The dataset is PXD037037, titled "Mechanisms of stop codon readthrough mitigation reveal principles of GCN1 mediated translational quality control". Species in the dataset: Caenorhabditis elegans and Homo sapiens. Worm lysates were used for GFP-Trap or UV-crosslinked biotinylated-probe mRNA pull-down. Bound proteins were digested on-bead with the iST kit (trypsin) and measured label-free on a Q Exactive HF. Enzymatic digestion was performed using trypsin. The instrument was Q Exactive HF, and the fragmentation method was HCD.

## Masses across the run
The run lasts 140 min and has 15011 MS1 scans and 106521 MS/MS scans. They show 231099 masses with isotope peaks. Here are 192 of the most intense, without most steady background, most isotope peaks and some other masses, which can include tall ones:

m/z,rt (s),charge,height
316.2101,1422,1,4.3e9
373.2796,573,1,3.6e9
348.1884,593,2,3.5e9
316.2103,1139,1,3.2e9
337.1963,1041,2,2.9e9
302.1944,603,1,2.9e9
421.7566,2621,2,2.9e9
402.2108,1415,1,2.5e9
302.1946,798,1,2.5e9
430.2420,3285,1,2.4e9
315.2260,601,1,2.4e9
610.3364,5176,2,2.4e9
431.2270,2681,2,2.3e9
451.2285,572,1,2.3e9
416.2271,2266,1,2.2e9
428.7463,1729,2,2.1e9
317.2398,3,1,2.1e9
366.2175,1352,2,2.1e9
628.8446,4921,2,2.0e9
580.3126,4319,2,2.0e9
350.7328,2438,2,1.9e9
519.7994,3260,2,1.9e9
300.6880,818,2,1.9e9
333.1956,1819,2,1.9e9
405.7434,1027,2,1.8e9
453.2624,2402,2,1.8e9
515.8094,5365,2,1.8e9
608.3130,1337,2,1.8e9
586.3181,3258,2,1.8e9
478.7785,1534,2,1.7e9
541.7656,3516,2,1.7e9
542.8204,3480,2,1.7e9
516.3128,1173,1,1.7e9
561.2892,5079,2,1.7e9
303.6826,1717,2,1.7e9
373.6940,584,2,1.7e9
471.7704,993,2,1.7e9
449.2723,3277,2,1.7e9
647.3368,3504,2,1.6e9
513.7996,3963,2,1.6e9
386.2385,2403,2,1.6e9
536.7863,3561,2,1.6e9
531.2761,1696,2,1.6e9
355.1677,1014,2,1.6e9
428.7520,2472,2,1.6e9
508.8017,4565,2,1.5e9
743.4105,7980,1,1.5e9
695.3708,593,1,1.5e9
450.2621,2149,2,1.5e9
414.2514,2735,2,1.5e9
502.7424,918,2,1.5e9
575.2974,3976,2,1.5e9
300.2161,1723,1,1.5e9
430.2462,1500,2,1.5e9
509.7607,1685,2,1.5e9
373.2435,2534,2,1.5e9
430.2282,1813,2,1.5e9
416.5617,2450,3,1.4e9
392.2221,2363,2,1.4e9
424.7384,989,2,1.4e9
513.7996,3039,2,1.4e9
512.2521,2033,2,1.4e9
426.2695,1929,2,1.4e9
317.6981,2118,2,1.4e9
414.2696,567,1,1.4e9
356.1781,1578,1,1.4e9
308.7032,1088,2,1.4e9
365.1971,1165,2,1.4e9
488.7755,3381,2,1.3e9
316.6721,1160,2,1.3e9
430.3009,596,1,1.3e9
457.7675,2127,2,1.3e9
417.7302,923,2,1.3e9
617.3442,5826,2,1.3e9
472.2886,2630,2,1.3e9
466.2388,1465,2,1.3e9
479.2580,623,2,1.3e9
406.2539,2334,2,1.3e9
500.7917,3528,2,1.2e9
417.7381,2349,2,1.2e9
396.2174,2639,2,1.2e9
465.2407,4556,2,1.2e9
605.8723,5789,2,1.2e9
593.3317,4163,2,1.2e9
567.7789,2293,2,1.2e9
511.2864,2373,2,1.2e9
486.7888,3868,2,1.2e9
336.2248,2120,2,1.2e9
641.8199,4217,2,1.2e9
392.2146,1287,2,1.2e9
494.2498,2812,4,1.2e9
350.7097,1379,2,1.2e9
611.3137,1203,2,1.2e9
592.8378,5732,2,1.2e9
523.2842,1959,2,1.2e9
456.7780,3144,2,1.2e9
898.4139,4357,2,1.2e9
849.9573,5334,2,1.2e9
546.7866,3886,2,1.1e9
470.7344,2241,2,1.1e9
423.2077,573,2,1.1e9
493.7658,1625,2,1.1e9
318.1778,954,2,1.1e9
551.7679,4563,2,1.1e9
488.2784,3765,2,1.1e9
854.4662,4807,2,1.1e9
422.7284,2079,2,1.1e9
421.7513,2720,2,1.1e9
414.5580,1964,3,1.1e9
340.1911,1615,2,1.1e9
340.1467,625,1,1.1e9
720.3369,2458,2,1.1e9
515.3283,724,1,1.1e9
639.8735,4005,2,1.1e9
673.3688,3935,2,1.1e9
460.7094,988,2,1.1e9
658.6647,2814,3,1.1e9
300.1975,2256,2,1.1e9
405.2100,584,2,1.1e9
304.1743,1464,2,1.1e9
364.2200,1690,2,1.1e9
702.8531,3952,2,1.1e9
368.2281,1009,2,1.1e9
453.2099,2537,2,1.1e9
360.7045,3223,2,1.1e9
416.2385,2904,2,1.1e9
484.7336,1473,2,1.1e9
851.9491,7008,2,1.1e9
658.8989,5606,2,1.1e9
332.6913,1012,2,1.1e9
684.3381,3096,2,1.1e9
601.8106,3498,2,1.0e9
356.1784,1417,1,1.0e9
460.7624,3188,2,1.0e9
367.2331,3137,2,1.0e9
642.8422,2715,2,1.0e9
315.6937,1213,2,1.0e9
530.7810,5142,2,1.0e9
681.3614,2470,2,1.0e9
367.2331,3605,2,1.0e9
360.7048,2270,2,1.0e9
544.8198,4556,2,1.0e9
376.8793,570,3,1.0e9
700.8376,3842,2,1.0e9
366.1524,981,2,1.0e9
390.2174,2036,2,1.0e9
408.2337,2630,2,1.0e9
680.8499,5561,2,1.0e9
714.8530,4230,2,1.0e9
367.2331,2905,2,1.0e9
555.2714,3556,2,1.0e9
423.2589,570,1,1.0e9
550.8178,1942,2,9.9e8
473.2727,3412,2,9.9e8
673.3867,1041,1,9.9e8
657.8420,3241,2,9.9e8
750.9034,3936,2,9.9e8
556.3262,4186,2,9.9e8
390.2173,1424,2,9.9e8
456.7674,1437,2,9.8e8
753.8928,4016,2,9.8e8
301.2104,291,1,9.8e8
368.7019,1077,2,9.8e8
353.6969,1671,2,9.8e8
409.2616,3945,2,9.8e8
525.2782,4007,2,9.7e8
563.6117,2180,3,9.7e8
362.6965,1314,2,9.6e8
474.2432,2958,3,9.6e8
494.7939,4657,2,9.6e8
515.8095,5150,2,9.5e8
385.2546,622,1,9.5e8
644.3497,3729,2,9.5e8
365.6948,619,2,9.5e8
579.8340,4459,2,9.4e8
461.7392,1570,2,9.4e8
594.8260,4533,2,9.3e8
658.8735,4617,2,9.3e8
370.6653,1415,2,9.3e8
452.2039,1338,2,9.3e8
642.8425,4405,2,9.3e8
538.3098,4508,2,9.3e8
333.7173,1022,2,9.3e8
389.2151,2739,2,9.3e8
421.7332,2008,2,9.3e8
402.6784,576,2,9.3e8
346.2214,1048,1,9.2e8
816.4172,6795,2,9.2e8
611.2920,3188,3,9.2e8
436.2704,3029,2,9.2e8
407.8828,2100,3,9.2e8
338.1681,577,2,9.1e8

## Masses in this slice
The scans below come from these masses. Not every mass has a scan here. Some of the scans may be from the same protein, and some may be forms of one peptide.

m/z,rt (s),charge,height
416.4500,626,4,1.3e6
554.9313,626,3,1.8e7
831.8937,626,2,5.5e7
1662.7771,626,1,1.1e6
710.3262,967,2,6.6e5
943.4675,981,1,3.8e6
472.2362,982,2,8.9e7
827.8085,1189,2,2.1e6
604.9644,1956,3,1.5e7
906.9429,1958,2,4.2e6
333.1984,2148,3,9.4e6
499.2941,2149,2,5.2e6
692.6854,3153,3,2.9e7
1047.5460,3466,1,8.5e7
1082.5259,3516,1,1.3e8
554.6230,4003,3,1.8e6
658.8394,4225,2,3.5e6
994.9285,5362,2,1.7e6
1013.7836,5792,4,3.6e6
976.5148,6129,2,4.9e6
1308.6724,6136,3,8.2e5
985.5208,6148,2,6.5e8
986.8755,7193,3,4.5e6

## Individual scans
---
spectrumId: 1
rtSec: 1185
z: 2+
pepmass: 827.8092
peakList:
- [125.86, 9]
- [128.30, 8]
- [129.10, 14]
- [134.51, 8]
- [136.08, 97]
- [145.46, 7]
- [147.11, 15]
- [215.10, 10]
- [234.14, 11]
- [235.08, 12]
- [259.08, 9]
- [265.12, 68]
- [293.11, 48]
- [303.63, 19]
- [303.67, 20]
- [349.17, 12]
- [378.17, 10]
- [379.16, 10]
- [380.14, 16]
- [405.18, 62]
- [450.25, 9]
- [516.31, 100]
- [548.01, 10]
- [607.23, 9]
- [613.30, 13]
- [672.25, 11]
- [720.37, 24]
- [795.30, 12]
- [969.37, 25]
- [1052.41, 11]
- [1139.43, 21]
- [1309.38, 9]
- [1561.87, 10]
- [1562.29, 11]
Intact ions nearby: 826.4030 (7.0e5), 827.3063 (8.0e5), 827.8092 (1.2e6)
Matched peaks: -
Candidates, best first: no peptide assigned

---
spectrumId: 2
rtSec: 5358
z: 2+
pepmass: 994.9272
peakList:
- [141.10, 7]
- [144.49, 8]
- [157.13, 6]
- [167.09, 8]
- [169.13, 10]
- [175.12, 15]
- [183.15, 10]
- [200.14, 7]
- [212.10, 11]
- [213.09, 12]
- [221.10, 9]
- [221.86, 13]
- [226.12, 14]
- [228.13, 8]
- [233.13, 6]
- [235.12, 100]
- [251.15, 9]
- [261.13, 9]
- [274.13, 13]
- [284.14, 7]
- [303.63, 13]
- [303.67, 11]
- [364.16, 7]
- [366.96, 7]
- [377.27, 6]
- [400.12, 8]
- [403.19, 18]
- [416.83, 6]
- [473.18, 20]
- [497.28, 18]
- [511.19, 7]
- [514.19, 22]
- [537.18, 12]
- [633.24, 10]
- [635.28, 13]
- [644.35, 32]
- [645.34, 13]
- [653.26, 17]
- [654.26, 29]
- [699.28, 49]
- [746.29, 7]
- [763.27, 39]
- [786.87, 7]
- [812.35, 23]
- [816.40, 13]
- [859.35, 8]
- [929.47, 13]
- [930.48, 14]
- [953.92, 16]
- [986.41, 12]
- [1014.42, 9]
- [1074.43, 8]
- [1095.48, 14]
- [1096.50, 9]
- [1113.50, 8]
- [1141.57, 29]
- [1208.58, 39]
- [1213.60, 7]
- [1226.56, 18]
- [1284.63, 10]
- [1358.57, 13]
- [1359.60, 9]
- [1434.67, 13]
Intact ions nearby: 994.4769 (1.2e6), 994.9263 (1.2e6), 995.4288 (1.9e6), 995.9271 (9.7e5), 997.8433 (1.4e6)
Matched peaks:
- 235.12: b2
- 400.12: y3
- 403.19: b3-H2O
- 473.18: y4-CH4SO
- 511.19: int PEHM[Oxidation]
- 514.19: int PWDD
- 537.18: y4
- 633.24: b5-H2O
- 699.28: y6-CH4SO
- 763.27: y6
- 986.41: precursor-NH3^2+
- 1014.42: b8
- 1095.48: b9-H2O
- 1113.50: b9
- 1208.58: b10-H2O
- 1226.56: b10
- 1434.67: b12-H2O
Candidates, best first:
- HPWDDISYVLPEHM[Oxidation]SM[Oxidation] (high, 85%)

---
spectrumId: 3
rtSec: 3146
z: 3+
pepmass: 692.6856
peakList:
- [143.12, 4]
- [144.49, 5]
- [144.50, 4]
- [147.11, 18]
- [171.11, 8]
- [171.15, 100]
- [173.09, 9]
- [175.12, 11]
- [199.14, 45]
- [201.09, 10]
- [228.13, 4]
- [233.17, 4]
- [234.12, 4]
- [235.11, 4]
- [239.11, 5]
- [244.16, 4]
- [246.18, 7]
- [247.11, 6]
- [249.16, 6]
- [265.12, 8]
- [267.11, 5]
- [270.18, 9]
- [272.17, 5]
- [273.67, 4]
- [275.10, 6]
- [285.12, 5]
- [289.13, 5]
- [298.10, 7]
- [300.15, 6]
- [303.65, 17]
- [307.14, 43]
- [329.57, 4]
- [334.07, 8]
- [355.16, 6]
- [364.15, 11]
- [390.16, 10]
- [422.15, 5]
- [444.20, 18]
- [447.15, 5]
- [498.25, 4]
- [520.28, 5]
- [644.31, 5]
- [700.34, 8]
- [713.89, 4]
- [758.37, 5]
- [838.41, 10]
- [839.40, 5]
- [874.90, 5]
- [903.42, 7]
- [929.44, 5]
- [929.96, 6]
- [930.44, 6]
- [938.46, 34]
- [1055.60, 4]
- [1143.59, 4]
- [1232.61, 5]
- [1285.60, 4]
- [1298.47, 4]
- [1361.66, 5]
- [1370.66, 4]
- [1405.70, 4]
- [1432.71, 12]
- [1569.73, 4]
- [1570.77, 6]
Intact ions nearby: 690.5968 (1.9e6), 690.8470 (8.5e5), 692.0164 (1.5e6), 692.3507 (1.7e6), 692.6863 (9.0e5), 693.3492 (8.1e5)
Matched peaks: -
Candidates, best first: unidentified

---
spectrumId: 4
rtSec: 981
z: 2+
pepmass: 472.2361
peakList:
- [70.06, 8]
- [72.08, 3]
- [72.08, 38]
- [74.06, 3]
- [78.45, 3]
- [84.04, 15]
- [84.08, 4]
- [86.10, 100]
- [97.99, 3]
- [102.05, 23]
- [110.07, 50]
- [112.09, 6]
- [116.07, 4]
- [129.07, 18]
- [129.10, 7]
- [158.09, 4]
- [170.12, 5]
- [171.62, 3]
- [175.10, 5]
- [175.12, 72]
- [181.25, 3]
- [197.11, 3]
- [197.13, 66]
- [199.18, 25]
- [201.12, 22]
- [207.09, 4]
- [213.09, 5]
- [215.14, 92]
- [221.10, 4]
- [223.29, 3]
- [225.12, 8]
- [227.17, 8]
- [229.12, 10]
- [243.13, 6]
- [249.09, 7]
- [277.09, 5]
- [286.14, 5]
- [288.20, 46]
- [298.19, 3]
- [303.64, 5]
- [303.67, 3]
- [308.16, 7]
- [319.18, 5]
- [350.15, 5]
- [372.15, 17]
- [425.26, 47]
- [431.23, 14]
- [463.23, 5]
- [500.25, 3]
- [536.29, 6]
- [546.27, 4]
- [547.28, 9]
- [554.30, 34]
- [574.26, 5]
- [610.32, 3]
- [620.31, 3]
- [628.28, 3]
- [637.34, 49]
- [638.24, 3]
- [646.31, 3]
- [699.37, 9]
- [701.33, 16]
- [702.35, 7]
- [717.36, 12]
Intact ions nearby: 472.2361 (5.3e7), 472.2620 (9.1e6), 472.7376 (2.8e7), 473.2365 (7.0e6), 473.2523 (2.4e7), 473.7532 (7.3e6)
Matched peaks:
- 84.04: E-H2O immonium
- 86.10: L/I immonium
- 102.05: a1
- 110.07: H immonium
- 112.09: R-NH3 immonium
- 158.09: y1-NH3
- 175.12: y1
- 215.14: a2
- 225.12: b2-H2O
- 243.13: b2
- 277.09: int M[Oxidation]E
- 288.20: y2
- 372.15: b3-H2O
- 425.26: y3
- 463.23: precursor-H2O^2+
- 536.29: y4-H2O
- 554.30: y4
- 637.34: y5-CH4SO
- 701.33: y5
Candidates, best first:
- EIM[Oxidation]EHIR (very high, 99%)

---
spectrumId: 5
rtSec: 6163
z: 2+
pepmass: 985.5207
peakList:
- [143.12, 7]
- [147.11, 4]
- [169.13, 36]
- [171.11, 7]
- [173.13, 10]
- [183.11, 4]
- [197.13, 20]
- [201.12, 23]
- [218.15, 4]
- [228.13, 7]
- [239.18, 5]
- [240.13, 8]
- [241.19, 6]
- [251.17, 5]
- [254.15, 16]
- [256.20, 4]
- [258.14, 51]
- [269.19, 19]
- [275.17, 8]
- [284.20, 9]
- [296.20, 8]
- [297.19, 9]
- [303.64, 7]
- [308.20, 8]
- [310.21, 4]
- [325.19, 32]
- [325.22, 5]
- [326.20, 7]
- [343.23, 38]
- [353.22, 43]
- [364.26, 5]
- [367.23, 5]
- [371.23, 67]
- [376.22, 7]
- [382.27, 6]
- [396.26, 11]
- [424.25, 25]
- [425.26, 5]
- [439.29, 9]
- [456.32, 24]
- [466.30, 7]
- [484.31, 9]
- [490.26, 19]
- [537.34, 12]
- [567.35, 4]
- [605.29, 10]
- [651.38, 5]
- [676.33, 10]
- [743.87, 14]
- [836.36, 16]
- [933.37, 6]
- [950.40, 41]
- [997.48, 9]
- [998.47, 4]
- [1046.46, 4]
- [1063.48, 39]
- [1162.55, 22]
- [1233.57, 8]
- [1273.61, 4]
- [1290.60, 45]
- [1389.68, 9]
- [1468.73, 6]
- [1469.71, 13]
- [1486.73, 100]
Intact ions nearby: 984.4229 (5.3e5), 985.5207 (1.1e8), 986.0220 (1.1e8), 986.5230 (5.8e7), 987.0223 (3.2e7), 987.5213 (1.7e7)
Matched peaks:
- 143.12: int LG-CO
- 147.11: y1
- 169.13: int PV-CO
- 171.11: int LG
- 173.13: a2
- 183.11: b2-H2O
- 197.13: int PV
- 201.12: b2
- 218.15: y2
- 228.13: int IN
- 254.15: int PVG
- 258.14: y3-NH3
- 275.17: y3
- 284.20: int LGL
- 296.20: b3-H2O
- 310.21: int LPV
- 325.19: int PVGA
- 343.23: a4
- 353.22: b4-H2O
- 367.23: int GLPV
- 371.23: b4
- 376.22: y4
- 424.25: int PVGAV
- 456.32: a5
- 466.30: b5-H2O
- 484.31: b5
- 490.26: y5
- 537.34: int PVGAVI
- 605.29: y6
- 676.33: y7
- 743.87: y15^2+
- 836.36: y8
- 933.37: y9-NH3
- 950.40: y9
- 1046.46: y10-NH3
- 1063.48: y10
- 1162.55: y11
- 1290.60: y13
- 1389.68: y14
- 1468.73: y15-H2O
- 1469.71: y15-NH3
- 1486.73: y15
Candidates, best first:
- ISLGLPVGAVINC[Carbamidomethyl]ADNTGAK (very high, 98%)

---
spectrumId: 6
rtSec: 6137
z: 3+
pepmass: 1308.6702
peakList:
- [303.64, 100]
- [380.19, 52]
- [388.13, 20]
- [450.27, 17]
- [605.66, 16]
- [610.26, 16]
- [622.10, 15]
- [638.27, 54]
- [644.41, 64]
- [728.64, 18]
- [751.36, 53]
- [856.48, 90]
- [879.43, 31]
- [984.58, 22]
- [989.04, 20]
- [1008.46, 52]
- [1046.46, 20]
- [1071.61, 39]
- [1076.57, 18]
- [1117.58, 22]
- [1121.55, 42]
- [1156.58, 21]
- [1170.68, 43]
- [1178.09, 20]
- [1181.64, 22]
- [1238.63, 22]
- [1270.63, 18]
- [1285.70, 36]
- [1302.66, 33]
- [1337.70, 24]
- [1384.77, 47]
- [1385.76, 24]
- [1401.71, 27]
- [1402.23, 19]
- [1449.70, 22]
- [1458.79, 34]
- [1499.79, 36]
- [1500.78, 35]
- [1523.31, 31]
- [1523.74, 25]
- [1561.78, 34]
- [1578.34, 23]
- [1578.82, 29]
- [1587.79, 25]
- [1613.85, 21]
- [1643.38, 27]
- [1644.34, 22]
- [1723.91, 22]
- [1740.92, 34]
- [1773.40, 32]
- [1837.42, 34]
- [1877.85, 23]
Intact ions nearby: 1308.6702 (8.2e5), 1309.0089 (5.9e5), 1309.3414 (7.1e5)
Matched peaks:
- 380.19: b3
- 388.13: int EEE
- 638.27: b5
- 644.41: y6
- 751.36: b6
- 856.48: y8
- 879.43: b7
- 984.58: y9
- 989.04: y18^2+
- 1008.46: b8
- 1071.61: y10
- 1117.58: y20^2+
- 1121.55: b9
- 1156.58: b19^2+
- 1170.68: y11
- 1181.64: y21^2+
- 1270.63: b21^2+
- 1285.70: y12
- 1302.66: precursor-H2O^3+
- 1337.70: y24^2+
- 1384.77: y13
- 1402.23: y25^2+
- 1449.70: b12
- 1458.79: y26^2+
- 1499.79: y14
- 1523.31: y27^2+
- 1578.34: y28-H2O^2+
- 1578.82: y28-NH3^2+
- 1723.91: y16-NH3
- 1740.92: y16
- 1837.42: y32^2+
Candidates, best first:
- LHEEEIQELQ[Deamidated]AQIQEQHVQIDVDVSKPDLTAALR (low, 40%)
- LHEEEIQELQAQIQ[Deamidated]EQHVQIDVDVSKPDLTAALR (very low, 25%)
- LHEEEIQELQAQIQEQ[Deamidated]HVQIDVDVSKPDLTAALR (very low, 15%)
- LHEEEIQELQAQ[Deamidated]IQEQHVQIDVDVSKPDLTAALR (very low, 10%)

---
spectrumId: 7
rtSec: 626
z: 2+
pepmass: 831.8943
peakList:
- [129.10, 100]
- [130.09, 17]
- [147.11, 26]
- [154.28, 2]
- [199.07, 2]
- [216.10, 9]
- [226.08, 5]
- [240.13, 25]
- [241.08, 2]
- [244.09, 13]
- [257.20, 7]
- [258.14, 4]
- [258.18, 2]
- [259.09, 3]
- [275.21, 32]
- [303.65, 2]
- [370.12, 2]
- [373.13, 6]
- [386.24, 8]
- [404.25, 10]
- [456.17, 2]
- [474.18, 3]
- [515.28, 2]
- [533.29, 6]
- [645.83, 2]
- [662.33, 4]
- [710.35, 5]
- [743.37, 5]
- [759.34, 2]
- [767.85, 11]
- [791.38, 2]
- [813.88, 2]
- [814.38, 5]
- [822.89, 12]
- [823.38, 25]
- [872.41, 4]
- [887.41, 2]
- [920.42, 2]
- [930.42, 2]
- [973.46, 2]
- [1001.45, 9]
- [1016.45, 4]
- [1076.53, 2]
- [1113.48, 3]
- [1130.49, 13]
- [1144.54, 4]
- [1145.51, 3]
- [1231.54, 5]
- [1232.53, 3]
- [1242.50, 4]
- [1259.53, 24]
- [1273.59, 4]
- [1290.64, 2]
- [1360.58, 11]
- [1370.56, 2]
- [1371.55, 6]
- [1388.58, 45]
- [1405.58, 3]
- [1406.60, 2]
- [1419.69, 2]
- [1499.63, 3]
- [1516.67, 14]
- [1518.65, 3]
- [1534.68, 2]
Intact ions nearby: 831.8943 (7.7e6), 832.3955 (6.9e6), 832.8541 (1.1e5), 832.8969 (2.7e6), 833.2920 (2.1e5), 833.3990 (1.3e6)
Matched peaks:
- 129.10: y1-H2O
- 130.09: y1-NH3
- 147.11: y1
- 216.10: a2
- 226.08: b2-H2O
- 240.13: int EK-H2O
- 241.08: int EE-H2O
- 244.09: b2
- 257.20: y2-H2O
- 258.14: int EK
- 258.18: y2-NH3
- 259.09: int EE
- 275.21: y2
- 373.13: b3
- 386.24: y3-H2O
- 404.25: y3
- 456.17: b4-H2O
- 474.18: b4
- 515.28: y4-H2O
- 533.29: y4
- 645.83: y10^2+
- 662.33: y5
- 710.35: y11^2+
- 743.37: b6
- 791.38: y6
- 822.89: precursor-H2O^2+
- 823.38: precursor-NH3^2+
- 872.41: b7
- 920.42: y7
- 973.46: a8
- 1001.45: b8
- 1130.49: b9
- 1231.54: a10
- 1242.50: b10-NH3
- 1259.53: b10
- 1290.64: y10
- 1360.58: a11
- 1370.56: b11-H2O
- 1371.55: b11-NH3
- 1388.58: b11
- 1419.69: y11
- 1516.67: b12
Candidates, best first:
- NEETLREEEEEKK (very high, 99%)

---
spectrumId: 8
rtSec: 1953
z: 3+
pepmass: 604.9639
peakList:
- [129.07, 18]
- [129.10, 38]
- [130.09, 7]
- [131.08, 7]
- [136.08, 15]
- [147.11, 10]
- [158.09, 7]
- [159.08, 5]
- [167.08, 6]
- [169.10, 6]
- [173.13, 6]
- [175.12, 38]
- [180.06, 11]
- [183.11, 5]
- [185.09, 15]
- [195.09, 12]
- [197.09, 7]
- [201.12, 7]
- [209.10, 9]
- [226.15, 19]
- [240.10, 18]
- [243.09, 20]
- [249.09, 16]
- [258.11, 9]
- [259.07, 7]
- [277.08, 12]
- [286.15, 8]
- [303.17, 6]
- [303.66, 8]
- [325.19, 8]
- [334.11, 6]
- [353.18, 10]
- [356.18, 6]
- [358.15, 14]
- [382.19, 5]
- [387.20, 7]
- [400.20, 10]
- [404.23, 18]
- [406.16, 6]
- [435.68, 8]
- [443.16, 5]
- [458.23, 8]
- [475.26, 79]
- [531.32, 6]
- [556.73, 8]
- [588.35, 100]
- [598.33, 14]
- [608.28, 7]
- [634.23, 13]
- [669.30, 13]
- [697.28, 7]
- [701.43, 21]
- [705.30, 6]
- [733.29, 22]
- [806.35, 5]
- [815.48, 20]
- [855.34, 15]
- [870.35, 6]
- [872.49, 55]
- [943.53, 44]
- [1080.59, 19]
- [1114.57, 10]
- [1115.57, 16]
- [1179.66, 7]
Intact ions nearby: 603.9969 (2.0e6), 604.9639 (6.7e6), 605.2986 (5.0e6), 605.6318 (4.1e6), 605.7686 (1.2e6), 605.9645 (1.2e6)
Matched peaks:
- 129.07: int AG
- 136.08: Y immonium
- 158.09: y1-NH3
- 175.12: y1
- 195.09: int GH
- 209.10: int HA
- 249.09: a2
- 259.07: b2-H2O
- 277.08: b2
- 286.15: y2-NH3
- 303.17: y2
- 334.11: b3
- 358.15: b6-H2O^2+
- 387.20: y3-NH3
- 400.20: int HYV
- 404.23: y3
- 435.68: b7^2+
- 458.23: y4-NH3
- 475.26: y4
- 556.73: b10^2+
- 588.35: y5
- 634.23: b5
- 669.30: b6-CH4SO
- 701.43: y6
- 705.30: a6
- 733.29: b6
- 815.48: y7
- 870.35: b7
- 872.49: y8
- 943.53: y9
- 1080.59: y10
- 1179.66: y11
Candidates, best first:
- M[Oxidation]EGHYVHAGNIIATQR (very high, 99%)

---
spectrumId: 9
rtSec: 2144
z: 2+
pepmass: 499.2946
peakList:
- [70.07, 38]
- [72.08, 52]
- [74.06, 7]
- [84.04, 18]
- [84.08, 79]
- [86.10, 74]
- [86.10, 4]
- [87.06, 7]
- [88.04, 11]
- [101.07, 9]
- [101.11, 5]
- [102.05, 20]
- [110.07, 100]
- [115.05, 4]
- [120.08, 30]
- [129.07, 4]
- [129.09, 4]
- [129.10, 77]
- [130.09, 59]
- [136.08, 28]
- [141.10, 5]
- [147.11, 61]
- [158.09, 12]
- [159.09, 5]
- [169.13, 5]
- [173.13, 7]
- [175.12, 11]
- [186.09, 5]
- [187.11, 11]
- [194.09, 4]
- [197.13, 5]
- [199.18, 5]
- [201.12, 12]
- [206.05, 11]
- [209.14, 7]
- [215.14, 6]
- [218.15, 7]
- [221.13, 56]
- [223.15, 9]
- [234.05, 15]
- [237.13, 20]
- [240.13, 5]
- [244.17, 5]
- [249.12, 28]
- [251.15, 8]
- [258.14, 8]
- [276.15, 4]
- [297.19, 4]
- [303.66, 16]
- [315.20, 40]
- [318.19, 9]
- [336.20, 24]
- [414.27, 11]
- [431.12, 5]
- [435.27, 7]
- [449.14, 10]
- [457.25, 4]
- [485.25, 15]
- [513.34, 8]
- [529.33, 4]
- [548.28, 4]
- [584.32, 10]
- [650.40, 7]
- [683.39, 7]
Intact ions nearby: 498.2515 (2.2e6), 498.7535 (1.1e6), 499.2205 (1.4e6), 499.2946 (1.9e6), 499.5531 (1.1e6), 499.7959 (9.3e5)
Matched peaks:
- 70.07: P immonium
- 72.08: V immonium
- 74.06: a1
- 84.08: K-NH3 immonium
- 101.11: K immonium
- 110.07: H immonium
- 120.08: F immonium
- 129.10: y1-H2O
- 130.09: y1-NH3
- 147.11: y1
- 169.13: int VP-CO
- 197.13: int VP
- 201.12: y2-NH3
- 209.14: int VH-CO
- 218.15: y2
- 221.13: a2
- 237.13: int VH
- 249.12: b2
- 297.19: y3-H2O
- 315.20: y3
- 336.20: int VHV
- 414.27: y4
- 435.27: int VHVV
- 457.25: a4
- 485.25: b4
- 513.34: y5
- 584.32: b5
- 650.40: y6
- 683.39: b6
Candidates, best first:
- TFVHVVPAK (very high, 99%)

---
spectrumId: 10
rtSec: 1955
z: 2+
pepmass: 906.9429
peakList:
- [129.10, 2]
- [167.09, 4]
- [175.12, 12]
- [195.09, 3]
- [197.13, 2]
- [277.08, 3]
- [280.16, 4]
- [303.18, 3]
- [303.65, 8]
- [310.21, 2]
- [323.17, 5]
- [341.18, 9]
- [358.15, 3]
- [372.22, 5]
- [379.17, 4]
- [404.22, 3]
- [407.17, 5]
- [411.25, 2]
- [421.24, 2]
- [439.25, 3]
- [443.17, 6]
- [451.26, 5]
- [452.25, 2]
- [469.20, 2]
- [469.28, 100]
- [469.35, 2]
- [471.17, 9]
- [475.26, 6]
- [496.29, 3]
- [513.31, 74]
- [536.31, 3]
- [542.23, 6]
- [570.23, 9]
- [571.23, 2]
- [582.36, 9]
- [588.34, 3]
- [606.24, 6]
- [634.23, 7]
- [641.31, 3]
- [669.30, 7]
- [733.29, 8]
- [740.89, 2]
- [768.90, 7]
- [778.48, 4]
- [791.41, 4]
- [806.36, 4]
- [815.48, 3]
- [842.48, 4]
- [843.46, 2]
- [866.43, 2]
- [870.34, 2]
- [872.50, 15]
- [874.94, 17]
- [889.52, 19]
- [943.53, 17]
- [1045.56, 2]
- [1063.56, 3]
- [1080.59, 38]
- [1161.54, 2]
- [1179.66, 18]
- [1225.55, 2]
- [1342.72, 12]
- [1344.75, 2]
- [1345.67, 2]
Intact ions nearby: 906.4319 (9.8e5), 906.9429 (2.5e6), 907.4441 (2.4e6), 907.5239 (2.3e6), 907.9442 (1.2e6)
Same neutral mass as scan 8, at another charge and at about the same time. Recurring here: that scan's y3, y4, y5, y7, y8, y9, y10 and y11.
Matched peaks:
- 175.12: y1
- 277.08: b2
- 303.18: y2
- 358.15: int GHY
- 404.22: y3
- 407.17: b4-CH4SO
- 443.17: a4
- 471.17: b4
- 475.26: y4
- 570.23: b5-CH4SO
- 588.34: y5
- 606.24: a5
- 634.23: b5
- 669.30: b6-CH4SO
- 733.29: b6
- 768.90: y14^2+
- 815.48: y7
- 870.34: b7
- 872.50: y8
- 874.94: precursor-CH4SO^2+
- 943.53: y9
- 1063.56: y10-NH3
- 1080.59: y10
- 1161.54: b11-CH4SO
- 1179.66: y11
- 1225.55: b11
- 1342.72: y12
- 1345.67: b13-CH4SO
Candidates, best first:
- M[Oxidation]EGHYVHAGNIIATQR (very high, 99%)

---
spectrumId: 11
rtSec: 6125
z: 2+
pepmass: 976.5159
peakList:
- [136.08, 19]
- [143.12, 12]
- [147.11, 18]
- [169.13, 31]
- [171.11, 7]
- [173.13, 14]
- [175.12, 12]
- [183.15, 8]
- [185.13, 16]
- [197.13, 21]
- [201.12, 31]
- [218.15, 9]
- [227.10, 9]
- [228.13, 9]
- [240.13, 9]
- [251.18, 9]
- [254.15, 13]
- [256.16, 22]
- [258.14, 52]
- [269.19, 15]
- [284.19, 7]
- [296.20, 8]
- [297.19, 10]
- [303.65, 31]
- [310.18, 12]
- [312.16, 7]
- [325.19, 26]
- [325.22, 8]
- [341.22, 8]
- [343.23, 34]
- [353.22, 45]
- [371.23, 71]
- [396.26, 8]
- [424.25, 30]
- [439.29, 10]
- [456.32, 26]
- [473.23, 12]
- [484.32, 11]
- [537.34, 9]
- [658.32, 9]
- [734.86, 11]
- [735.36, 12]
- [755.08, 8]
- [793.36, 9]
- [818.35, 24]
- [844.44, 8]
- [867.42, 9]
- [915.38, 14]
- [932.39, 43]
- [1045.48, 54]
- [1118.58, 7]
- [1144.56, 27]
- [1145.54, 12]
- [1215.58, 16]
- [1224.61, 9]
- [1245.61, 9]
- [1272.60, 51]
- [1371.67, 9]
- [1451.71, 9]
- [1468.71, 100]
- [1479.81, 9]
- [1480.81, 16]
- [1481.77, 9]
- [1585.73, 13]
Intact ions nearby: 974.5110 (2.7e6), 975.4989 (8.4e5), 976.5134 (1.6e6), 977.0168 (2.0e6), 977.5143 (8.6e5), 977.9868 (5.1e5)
Compared with scan 5, this peptide measures about 18.01 Da lighter. Shared peaks include scan 5's b2, b4, b5, y1 and y2. Shifted by that mass: scan 5's y7 to 658.32, y8 to 818.35, y9 to 932.39, y10 to 1045.48, y11 to 1144.56.
Matched peaks:
- 143.12: int LG-CO
- 147.11: y1
- 169.13: int PV-CO
- 171.11: int LG
- 173.13: a2
- 197.13: int PV
- 201.12: b2
- 218.15: y2
- 228.13: int IN
- 254.15: int PVG
- 258.14: y3-NH3
- 296.20: b3-H2O
- 325.19: int PVGA
- 341.22: int GAVI
- 343.23: a4
- 353.22: b4-H2O
- 371.23: b4
- 424.25: int PVGAV
- 456.32: a5
- 473.23: y5-NH3
- 484.32: b5
- 537.34: int PVGAVI
- 658.32: y7
- 734.86: y15^2+
- 735.36: y15^2+ isotope
- 818.35: y8
- 915.38: y9-NH3
- 932.39: y9
- 1045.48: y10
- 1144.56: y11
- 1215.58: y12
- 1272.60: y13
- 1371.67: y14
- 1451.71: y15-NH3
- 1468.71: y15
Candidates, best first:
- ISLGLPVGAVINC[Carbamidomethyl]AD[Dehydrated]NTGAK (high, 85%)

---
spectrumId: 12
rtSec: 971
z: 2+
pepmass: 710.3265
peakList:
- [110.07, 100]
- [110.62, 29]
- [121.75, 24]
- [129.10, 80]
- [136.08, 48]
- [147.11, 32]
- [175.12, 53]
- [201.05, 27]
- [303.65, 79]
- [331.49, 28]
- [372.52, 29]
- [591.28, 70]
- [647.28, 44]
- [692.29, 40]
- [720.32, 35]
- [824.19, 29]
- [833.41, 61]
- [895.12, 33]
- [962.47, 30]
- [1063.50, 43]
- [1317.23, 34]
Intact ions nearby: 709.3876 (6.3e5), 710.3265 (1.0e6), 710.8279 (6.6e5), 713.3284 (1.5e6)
Matched peaks:
- 175.12: y1
- 591.28: y5
- 720.32: y6
- 833.41: y7
- 962.47: y8
- 1063.50: y9
Candidates, best first:
- NNQTELETSNNR (very high, 98%)

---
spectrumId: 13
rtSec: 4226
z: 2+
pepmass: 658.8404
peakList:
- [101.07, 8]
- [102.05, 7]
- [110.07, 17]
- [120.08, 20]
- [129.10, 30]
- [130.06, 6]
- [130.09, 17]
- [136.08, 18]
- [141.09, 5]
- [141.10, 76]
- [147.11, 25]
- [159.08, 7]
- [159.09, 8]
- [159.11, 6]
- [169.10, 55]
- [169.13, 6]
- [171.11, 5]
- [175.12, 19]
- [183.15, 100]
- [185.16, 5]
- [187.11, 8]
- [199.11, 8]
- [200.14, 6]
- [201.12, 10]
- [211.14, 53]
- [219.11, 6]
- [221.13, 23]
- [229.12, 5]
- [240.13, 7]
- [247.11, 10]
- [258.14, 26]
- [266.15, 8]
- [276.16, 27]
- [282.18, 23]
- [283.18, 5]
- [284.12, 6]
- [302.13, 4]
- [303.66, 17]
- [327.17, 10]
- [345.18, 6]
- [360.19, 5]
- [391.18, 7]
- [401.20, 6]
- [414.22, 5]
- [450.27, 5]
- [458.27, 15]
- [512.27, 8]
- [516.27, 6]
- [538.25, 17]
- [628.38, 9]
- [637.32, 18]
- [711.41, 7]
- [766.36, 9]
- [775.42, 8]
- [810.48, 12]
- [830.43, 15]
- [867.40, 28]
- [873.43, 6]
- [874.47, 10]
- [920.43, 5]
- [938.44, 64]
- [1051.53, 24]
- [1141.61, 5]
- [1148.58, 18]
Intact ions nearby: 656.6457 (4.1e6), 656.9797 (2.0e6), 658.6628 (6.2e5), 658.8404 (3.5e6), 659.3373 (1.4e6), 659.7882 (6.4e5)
Matched peaks:
- 102.05: E immonium
- 120.08: F immonium
- 129.10: y1-H2O
- 130.09: y1-NH3
- 141.10: a2
- 147.11: y1
- 169.10: b2
- 183.15: int PL-CO
- 201.12: int EV-CO
- 211.14: int PL
- 229.12: int EV
- 258.14: y2-H2O
- 266.15: b3
- 276.16: y2
- 282.18: int APL
- 302.13: int ATE
- 391.18: y3
- 401.20: int ATEV
- 450.27: b5
- 512.27: int PLATE
- 538.25: y4
- 637.32: y5
- 766.36: y6
- 867.40: y7
- 920.43: y8-H2O
- 938.44: y8
- 1051.53: y9
- 1148.58: y10
Candidates, best first:
- PAPLATEVFDEK (very high, 99%)

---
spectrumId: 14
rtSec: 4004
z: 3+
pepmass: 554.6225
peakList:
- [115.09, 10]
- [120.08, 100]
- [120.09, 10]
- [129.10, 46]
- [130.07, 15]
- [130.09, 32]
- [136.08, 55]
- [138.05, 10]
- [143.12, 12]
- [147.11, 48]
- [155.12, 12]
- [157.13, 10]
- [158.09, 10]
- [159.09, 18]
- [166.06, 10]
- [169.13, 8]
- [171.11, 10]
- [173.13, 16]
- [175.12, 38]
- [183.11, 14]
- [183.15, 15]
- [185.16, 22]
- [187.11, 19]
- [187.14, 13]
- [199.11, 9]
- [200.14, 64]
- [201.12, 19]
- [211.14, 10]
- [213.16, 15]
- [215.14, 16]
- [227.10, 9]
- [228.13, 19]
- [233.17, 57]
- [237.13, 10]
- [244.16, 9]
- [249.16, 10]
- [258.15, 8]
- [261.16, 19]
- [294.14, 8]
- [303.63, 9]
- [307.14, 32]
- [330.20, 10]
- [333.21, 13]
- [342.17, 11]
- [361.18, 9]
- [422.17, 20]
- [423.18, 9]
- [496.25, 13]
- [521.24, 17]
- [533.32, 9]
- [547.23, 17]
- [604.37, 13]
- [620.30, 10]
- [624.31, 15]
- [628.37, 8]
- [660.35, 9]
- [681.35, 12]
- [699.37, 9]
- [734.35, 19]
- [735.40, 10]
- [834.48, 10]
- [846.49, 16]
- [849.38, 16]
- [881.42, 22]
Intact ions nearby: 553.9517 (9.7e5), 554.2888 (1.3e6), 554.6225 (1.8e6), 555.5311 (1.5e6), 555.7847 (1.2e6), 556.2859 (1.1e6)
Matched peaks:
- 129.10: y1-H2O
- 130.09: y1-NH3
- 147.11: y1
- 183.15: a2
- 211.14: b2
- 333.21: y2
- 533.32: y4
- 604.37: y5
- 681.35: b8
- 735.40: y6
- 834.48: y7
Candidates, best first:
- LPAAGVGDM[Oxidation]VMATVK[Carboxymethyl]K (low, 40%)

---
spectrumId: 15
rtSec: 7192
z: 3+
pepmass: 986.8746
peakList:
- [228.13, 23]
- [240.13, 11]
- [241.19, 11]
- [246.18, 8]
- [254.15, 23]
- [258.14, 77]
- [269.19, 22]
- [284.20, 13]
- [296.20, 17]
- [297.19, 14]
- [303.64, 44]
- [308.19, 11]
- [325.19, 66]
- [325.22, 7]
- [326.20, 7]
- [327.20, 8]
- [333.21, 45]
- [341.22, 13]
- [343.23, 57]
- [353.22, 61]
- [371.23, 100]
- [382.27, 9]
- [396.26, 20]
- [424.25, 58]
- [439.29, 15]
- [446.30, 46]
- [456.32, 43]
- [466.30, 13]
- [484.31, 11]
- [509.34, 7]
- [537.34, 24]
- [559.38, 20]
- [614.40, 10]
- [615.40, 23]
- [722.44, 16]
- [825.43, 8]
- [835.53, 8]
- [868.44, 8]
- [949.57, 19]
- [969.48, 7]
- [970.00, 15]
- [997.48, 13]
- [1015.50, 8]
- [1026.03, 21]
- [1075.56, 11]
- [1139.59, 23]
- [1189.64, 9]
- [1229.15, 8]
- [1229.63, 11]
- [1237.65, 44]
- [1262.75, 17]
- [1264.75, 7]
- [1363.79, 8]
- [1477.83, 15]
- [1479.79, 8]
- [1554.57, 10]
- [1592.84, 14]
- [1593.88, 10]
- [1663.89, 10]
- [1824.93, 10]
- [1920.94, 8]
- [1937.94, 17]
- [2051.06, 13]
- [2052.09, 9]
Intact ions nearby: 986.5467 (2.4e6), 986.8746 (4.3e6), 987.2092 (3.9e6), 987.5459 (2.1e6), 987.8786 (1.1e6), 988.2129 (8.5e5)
Matched peaks:
- 228.13: int VGA
- 240.13: int SLG-H2O
- 246.18: y2
- 254.15: int PVG
- 258.14: int SLG
- 284.20: int LGL
- 296.20: b3-H2O
- 325.19: int PVGA
- 327.20: int VIN
- 333.21: y3
- 341.22: int GAVI
- 343.23: a4
- 353.22: b4-H2O
- 371.23: b4
- 424.25: int PVGAV
- 446.30: y4
- 456.32: a5
- 466.30: b5-H2O
- 484.31: b5
- 537.34: int PVGAVI
- 559.38: y5
- 722.44: y6
- 835.53: y7
- 949.57: y8
- 970.00: y17^2+
- 1189.64: y22^2+
- 1229.15: y23-H2O^2+
- 1229.63: y23-NH3^2+
- 1479.79: precursor^2+
- 1824.93: y16
- 1920.94: y17-H2O
Candidates, best first:
- ISLGLPVGAVINC[Carbamidomethyl]ADNTGAK[Carboxymethyl]NLYIISVK (very low, 35%)

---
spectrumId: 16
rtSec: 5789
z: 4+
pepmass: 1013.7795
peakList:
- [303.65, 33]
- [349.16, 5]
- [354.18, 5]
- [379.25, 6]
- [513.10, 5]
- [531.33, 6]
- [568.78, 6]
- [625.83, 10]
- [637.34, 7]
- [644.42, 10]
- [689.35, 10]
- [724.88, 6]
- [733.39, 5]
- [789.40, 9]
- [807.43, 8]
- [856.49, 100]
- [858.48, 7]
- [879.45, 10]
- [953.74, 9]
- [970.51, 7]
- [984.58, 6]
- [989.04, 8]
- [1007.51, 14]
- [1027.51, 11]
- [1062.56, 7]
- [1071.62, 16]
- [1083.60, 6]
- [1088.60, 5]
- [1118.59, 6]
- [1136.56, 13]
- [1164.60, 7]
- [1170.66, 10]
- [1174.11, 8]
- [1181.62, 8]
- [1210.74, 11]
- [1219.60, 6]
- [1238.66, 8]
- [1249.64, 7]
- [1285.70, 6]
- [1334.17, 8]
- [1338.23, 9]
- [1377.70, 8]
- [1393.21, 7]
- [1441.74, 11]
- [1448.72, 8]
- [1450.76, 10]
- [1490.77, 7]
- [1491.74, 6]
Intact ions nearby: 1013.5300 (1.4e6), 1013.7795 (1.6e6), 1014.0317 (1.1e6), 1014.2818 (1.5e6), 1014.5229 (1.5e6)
Matched peaks:
- 379.25: b3
- 531.33: y5
- 568.78: b9^2+
- 637.34: b5
- 644.42: y6
- 689.35: b11^2+
- 724.88: b12^2+
- 856.49: y8
- 879.45: b7
- 984.58: y9
- 989.04: y18^2+
- 1007.51: b8
- 1071.62: y10
- 1136.56: b9
- 1181.62: y21^2+
- 1249.64: b10
- 1285.70: y12
- 1334.17: b22^2+
- 1377.70: b11
- 1393.21: y25-NH3^2+
- 1448.72: b12
- 1490.77: b25^2+
Candidates, best first:
- KLHEEEIQELQAQIQEQHVQIDVDVSKPDLTAALR at M+1 (moderate, 80%)

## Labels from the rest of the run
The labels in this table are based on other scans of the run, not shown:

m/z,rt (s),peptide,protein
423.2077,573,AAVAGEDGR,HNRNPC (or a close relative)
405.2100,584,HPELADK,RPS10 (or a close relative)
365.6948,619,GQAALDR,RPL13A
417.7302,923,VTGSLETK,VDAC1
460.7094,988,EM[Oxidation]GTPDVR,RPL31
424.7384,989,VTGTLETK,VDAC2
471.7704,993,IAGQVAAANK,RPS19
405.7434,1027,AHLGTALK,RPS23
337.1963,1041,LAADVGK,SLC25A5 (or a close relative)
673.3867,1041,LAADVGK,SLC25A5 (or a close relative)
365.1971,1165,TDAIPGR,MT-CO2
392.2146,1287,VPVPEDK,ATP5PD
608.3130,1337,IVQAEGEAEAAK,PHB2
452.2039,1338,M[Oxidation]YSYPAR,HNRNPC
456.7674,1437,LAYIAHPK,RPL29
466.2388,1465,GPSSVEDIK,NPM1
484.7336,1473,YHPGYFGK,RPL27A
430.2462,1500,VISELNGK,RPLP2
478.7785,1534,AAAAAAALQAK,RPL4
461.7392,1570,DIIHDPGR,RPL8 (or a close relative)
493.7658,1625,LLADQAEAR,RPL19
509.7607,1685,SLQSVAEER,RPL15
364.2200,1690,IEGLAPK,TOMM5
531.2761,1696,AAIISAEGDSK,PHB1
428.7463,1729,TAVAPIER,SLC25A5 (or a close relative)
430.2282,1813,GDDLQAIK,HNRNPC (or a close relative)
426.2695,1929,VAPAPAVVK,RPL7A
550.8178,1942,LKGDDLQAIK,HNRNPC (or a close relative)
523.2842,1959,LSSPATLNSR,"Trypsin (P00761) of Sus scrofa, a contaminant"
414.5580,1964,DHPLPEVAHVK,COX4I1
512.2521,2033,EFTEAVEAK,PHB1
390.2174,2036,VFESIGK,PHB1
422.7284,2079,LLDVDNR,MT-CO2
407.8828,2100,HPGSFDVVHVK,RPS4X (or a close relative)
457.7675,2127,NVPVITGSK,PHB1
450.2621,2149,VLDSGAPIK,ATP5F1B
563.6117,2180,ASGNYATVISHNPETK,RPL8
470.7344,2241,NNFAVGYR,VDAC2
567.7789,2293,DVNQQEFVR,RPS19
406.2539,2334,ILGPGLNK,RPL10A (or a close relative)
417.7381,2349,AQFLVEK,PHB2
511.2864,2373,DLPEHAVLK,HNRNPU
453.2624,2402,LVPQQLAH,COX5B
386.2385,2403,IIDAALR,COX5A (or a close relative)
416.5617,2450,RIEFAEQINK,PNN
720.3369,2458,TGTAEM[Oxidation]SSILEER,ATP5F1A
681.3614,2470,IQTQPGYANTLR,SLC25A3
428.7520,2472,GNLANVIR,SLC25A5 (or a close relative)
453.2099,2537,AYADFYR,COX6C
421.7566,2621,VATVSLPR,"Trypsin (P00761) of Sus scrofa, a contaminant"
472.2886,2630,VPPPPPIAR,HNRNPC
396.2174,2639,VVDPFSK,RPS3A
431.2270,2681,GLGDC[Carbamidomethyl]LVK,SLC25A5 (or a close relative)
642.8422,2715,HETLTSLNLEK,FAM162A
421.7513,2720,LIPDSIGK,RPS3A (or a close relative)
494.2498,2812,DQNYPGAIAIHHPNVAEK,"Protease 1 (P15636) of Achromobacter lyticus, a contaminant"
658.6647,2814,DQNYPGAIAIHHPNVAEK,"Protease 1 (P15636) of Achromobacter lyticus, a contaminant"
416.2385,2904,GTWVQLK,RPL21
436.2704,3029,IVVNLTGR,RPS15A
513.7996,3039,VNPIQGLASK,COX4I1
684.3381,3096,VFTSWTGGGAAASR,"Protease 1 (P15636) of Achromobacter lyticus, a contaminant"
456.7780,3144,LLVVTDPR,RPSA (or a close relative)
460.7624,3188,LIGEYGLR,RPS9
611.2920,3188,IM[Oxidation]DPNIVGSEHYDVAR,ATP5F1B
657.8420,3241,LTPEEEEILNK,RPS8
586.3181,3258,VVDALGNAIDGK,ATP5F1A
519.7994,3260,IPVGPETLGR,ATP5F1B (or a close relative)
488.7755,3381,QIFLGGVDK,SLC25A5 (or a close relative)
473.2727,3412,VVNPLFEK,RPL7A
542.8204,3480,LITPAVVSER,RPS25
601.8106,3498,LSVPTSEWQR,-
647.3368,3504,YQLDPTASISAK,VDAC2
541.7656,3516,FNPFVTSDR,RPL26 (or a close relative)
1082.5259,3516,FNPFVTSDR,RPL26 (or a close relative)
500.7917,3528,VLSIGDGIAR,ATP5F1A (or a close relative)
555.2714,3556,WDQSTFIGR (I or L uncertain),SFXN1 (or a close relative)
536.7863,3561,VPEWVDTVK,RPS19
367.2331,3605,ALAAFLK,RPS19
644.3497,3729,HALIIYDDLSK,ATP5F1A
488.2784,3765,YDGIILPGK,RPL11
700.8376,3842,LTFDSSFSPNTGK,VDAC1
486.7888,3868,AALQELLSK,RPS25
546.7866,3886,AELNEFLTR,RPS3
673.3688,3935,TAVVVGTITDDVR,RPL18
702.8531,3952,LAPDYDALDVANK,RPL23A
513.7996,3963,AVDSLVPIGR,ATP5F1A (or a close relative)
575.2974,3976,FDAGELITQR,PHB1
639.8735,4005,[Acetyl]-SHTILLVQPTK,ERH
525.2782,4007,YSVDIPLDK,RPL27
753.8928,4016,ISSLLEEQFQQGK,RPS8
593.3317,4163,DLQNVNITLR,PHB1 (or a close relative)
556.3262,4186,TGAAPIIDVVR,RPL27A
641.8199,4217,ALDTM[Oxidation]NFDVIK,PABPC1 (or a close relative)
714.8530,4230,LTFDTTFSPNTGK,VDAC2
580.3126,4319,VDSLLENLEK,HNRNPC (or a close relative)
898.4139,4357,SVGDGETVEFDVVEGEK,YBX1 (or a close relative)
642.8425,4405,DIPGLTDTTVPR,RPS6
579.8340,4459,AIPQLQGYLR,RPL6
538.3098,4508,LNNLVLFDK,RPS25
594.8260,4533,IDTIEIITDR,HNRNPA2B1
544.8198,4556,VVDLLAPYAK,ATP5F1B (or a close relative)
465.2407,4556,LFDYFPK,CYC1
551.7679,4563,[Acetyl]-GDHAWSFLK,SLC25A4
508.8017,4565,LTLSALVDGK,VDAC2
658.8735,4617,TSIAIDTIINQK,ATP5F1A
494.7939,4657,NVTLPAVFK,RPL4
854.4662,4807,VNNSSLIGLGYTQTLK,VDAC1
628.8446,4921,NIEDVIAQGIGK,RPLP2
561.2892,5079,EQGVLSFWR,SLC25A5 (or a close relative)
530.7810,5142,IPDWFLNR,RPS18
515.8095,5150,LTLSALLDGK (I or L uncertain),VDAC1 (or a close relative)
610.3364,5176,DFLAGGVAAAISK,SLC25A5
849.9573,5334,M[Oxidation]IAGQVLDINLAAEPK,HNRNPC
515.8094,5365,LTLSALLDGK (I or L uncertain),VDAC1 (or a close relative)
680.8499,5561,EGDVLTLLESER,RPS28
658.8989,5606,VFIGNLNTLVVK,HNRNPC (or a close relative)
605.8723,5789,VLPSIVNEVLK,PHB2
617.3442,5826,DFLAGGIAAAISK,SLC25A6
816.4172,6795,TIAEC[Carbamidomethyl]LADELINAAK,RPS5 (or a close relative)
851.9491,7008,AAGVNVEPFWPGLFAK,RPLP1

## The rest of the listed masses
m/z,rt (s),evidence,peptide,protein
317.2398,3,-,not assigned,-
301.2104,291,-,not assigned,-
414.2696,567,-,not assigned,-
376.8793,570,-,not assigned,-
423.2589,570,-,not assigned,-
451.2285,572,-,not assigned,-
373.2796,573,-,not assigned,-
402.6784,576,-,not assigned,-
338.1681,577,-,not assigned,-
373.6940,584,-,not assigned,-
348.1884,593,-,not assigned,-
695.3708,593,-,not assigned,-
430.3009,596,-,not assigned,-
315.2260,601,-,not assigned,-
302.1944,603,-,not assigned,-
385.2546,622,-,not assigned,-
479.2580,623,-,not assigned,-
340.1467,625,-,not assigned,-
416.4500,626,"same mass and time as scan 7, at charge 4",NEETLREEEEEKK,MRPS25
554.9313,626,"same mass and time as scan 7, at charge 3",NEETLREEEEEKK,MRPS25
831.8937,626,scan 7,NEETLREEEEEKK,MRPS25
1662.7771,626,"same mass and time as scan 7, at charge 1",NEETLREEEEEKK,MRPS25
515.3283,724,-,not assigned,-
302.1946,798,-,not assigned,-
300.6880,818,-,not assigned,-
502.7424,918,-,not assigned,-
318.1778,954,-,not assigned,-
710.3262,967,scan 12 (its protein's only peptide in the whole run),NNQTELETSNNR,ZBTB11 (rests on one peptide)
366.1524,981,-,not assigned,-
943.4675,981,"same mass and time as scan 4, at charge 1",EIM[Oxidation]EHIR,MRPS25
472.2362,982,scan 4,EIM[Oxidation]EHIR,MRPS25
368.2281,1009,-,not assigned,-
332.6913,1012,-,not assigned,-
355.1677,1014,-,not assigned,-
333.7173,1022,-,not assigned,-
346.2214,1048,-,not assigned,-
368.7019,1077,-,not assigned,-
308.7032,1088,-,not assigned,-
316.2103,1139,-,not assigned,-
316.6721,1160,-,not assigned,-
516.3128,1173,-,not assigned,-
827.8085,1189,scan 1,not assigned,-
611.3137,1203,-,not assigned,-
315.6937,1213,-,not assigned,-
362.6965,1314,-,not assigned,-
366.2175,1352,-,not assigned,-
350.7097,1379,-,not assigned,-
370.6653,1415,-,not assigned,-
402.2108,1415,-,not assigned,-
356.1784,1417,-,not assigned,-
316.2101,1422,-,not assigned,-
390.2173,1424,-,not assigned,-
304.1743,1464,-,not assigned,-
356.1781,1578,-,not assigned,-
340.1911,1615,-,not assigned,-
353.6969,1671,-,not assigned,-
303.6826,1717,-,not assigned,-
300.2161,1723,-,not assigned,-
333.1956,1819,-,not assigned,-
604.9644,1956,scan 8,M[Oxidation]EGHYVHAGNIIATQR,MRPL27
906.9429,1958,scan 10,M[Oxidation]EGHYVHAGNIIATQR,MRPL27
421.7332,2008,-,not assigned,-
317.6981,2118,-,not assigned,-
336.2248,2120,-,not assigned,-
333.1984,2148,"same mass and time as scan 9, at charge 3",TFVHVVPAK,MRPL27
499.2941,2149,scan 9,TFVHVVPAK,MRPL27
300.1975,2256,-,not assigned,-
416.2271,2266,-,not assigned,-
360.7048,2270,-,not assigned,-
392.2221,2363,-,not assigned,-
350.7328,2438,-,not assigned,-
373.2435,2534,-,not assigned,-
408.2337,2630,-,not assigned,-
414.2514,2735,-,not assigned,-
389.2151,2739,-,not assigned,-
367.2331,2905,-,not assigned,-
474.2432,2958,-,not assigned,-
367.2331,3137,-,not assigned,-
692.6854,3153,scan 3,not assigned,-
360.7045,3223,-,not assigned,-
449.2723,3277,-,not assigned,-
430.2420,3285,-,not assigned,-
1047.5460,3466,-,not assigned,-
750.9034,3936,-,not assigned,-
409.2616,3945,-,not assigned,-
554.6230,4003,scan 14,LPAAGVGDM[Oxidation]VMATVK[Carboxymethyl]K (only a guess),"RPL23, if the peptide is right"
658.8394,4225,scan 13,PAPLATEVFDEK,AKAP12
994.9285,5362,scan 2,HPWDDISYVLPEHM[Oxidation]SM[Oxidation],ACLY
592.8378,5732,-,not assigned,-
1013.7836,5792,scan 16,KLHEEEIQELQAQIQEQHVQIDVDVSKPDLTAALR at M+1 (uncertain),"VIM, if the peptide is right"
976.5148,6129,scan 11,ISLGLPVGAVINC[Carbamidomethyl]AD[Dehydrated]NTGAK,RPL23
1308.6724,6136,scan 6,LHEEEIQELQ[Deamidated]AQIQEQHVQIDVDVSKPDLTAALR (site uncertain),VIM
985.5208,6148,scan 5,ISLGLPVGAVINC[Carbamidomethyl]ADNTGAK,RPL23
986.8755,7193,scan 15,ISLGLPVGAVINC[Carbamidomethyl]ADNTGAK[Carboxymethyl]NLYIISVK (only a guess),"RPL23, if the peptide is right"
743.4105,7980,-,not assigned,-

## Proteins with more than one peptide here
- Scans 4 and 7: 2 peptides of Small ribosomal subunit protein mS25 (MRPS25, P82663, Homo sapiens). These scans cover residues 97-103 and 109-121 of its 173 residues.
- Scans 8, 9 and 10: 2 peptides of Large ribosomal subunit protein bL27m (MRPL27, Q9P0M9, Homo sapiens). These scans cover residues 56-71 and 129-137 of its 148 residues.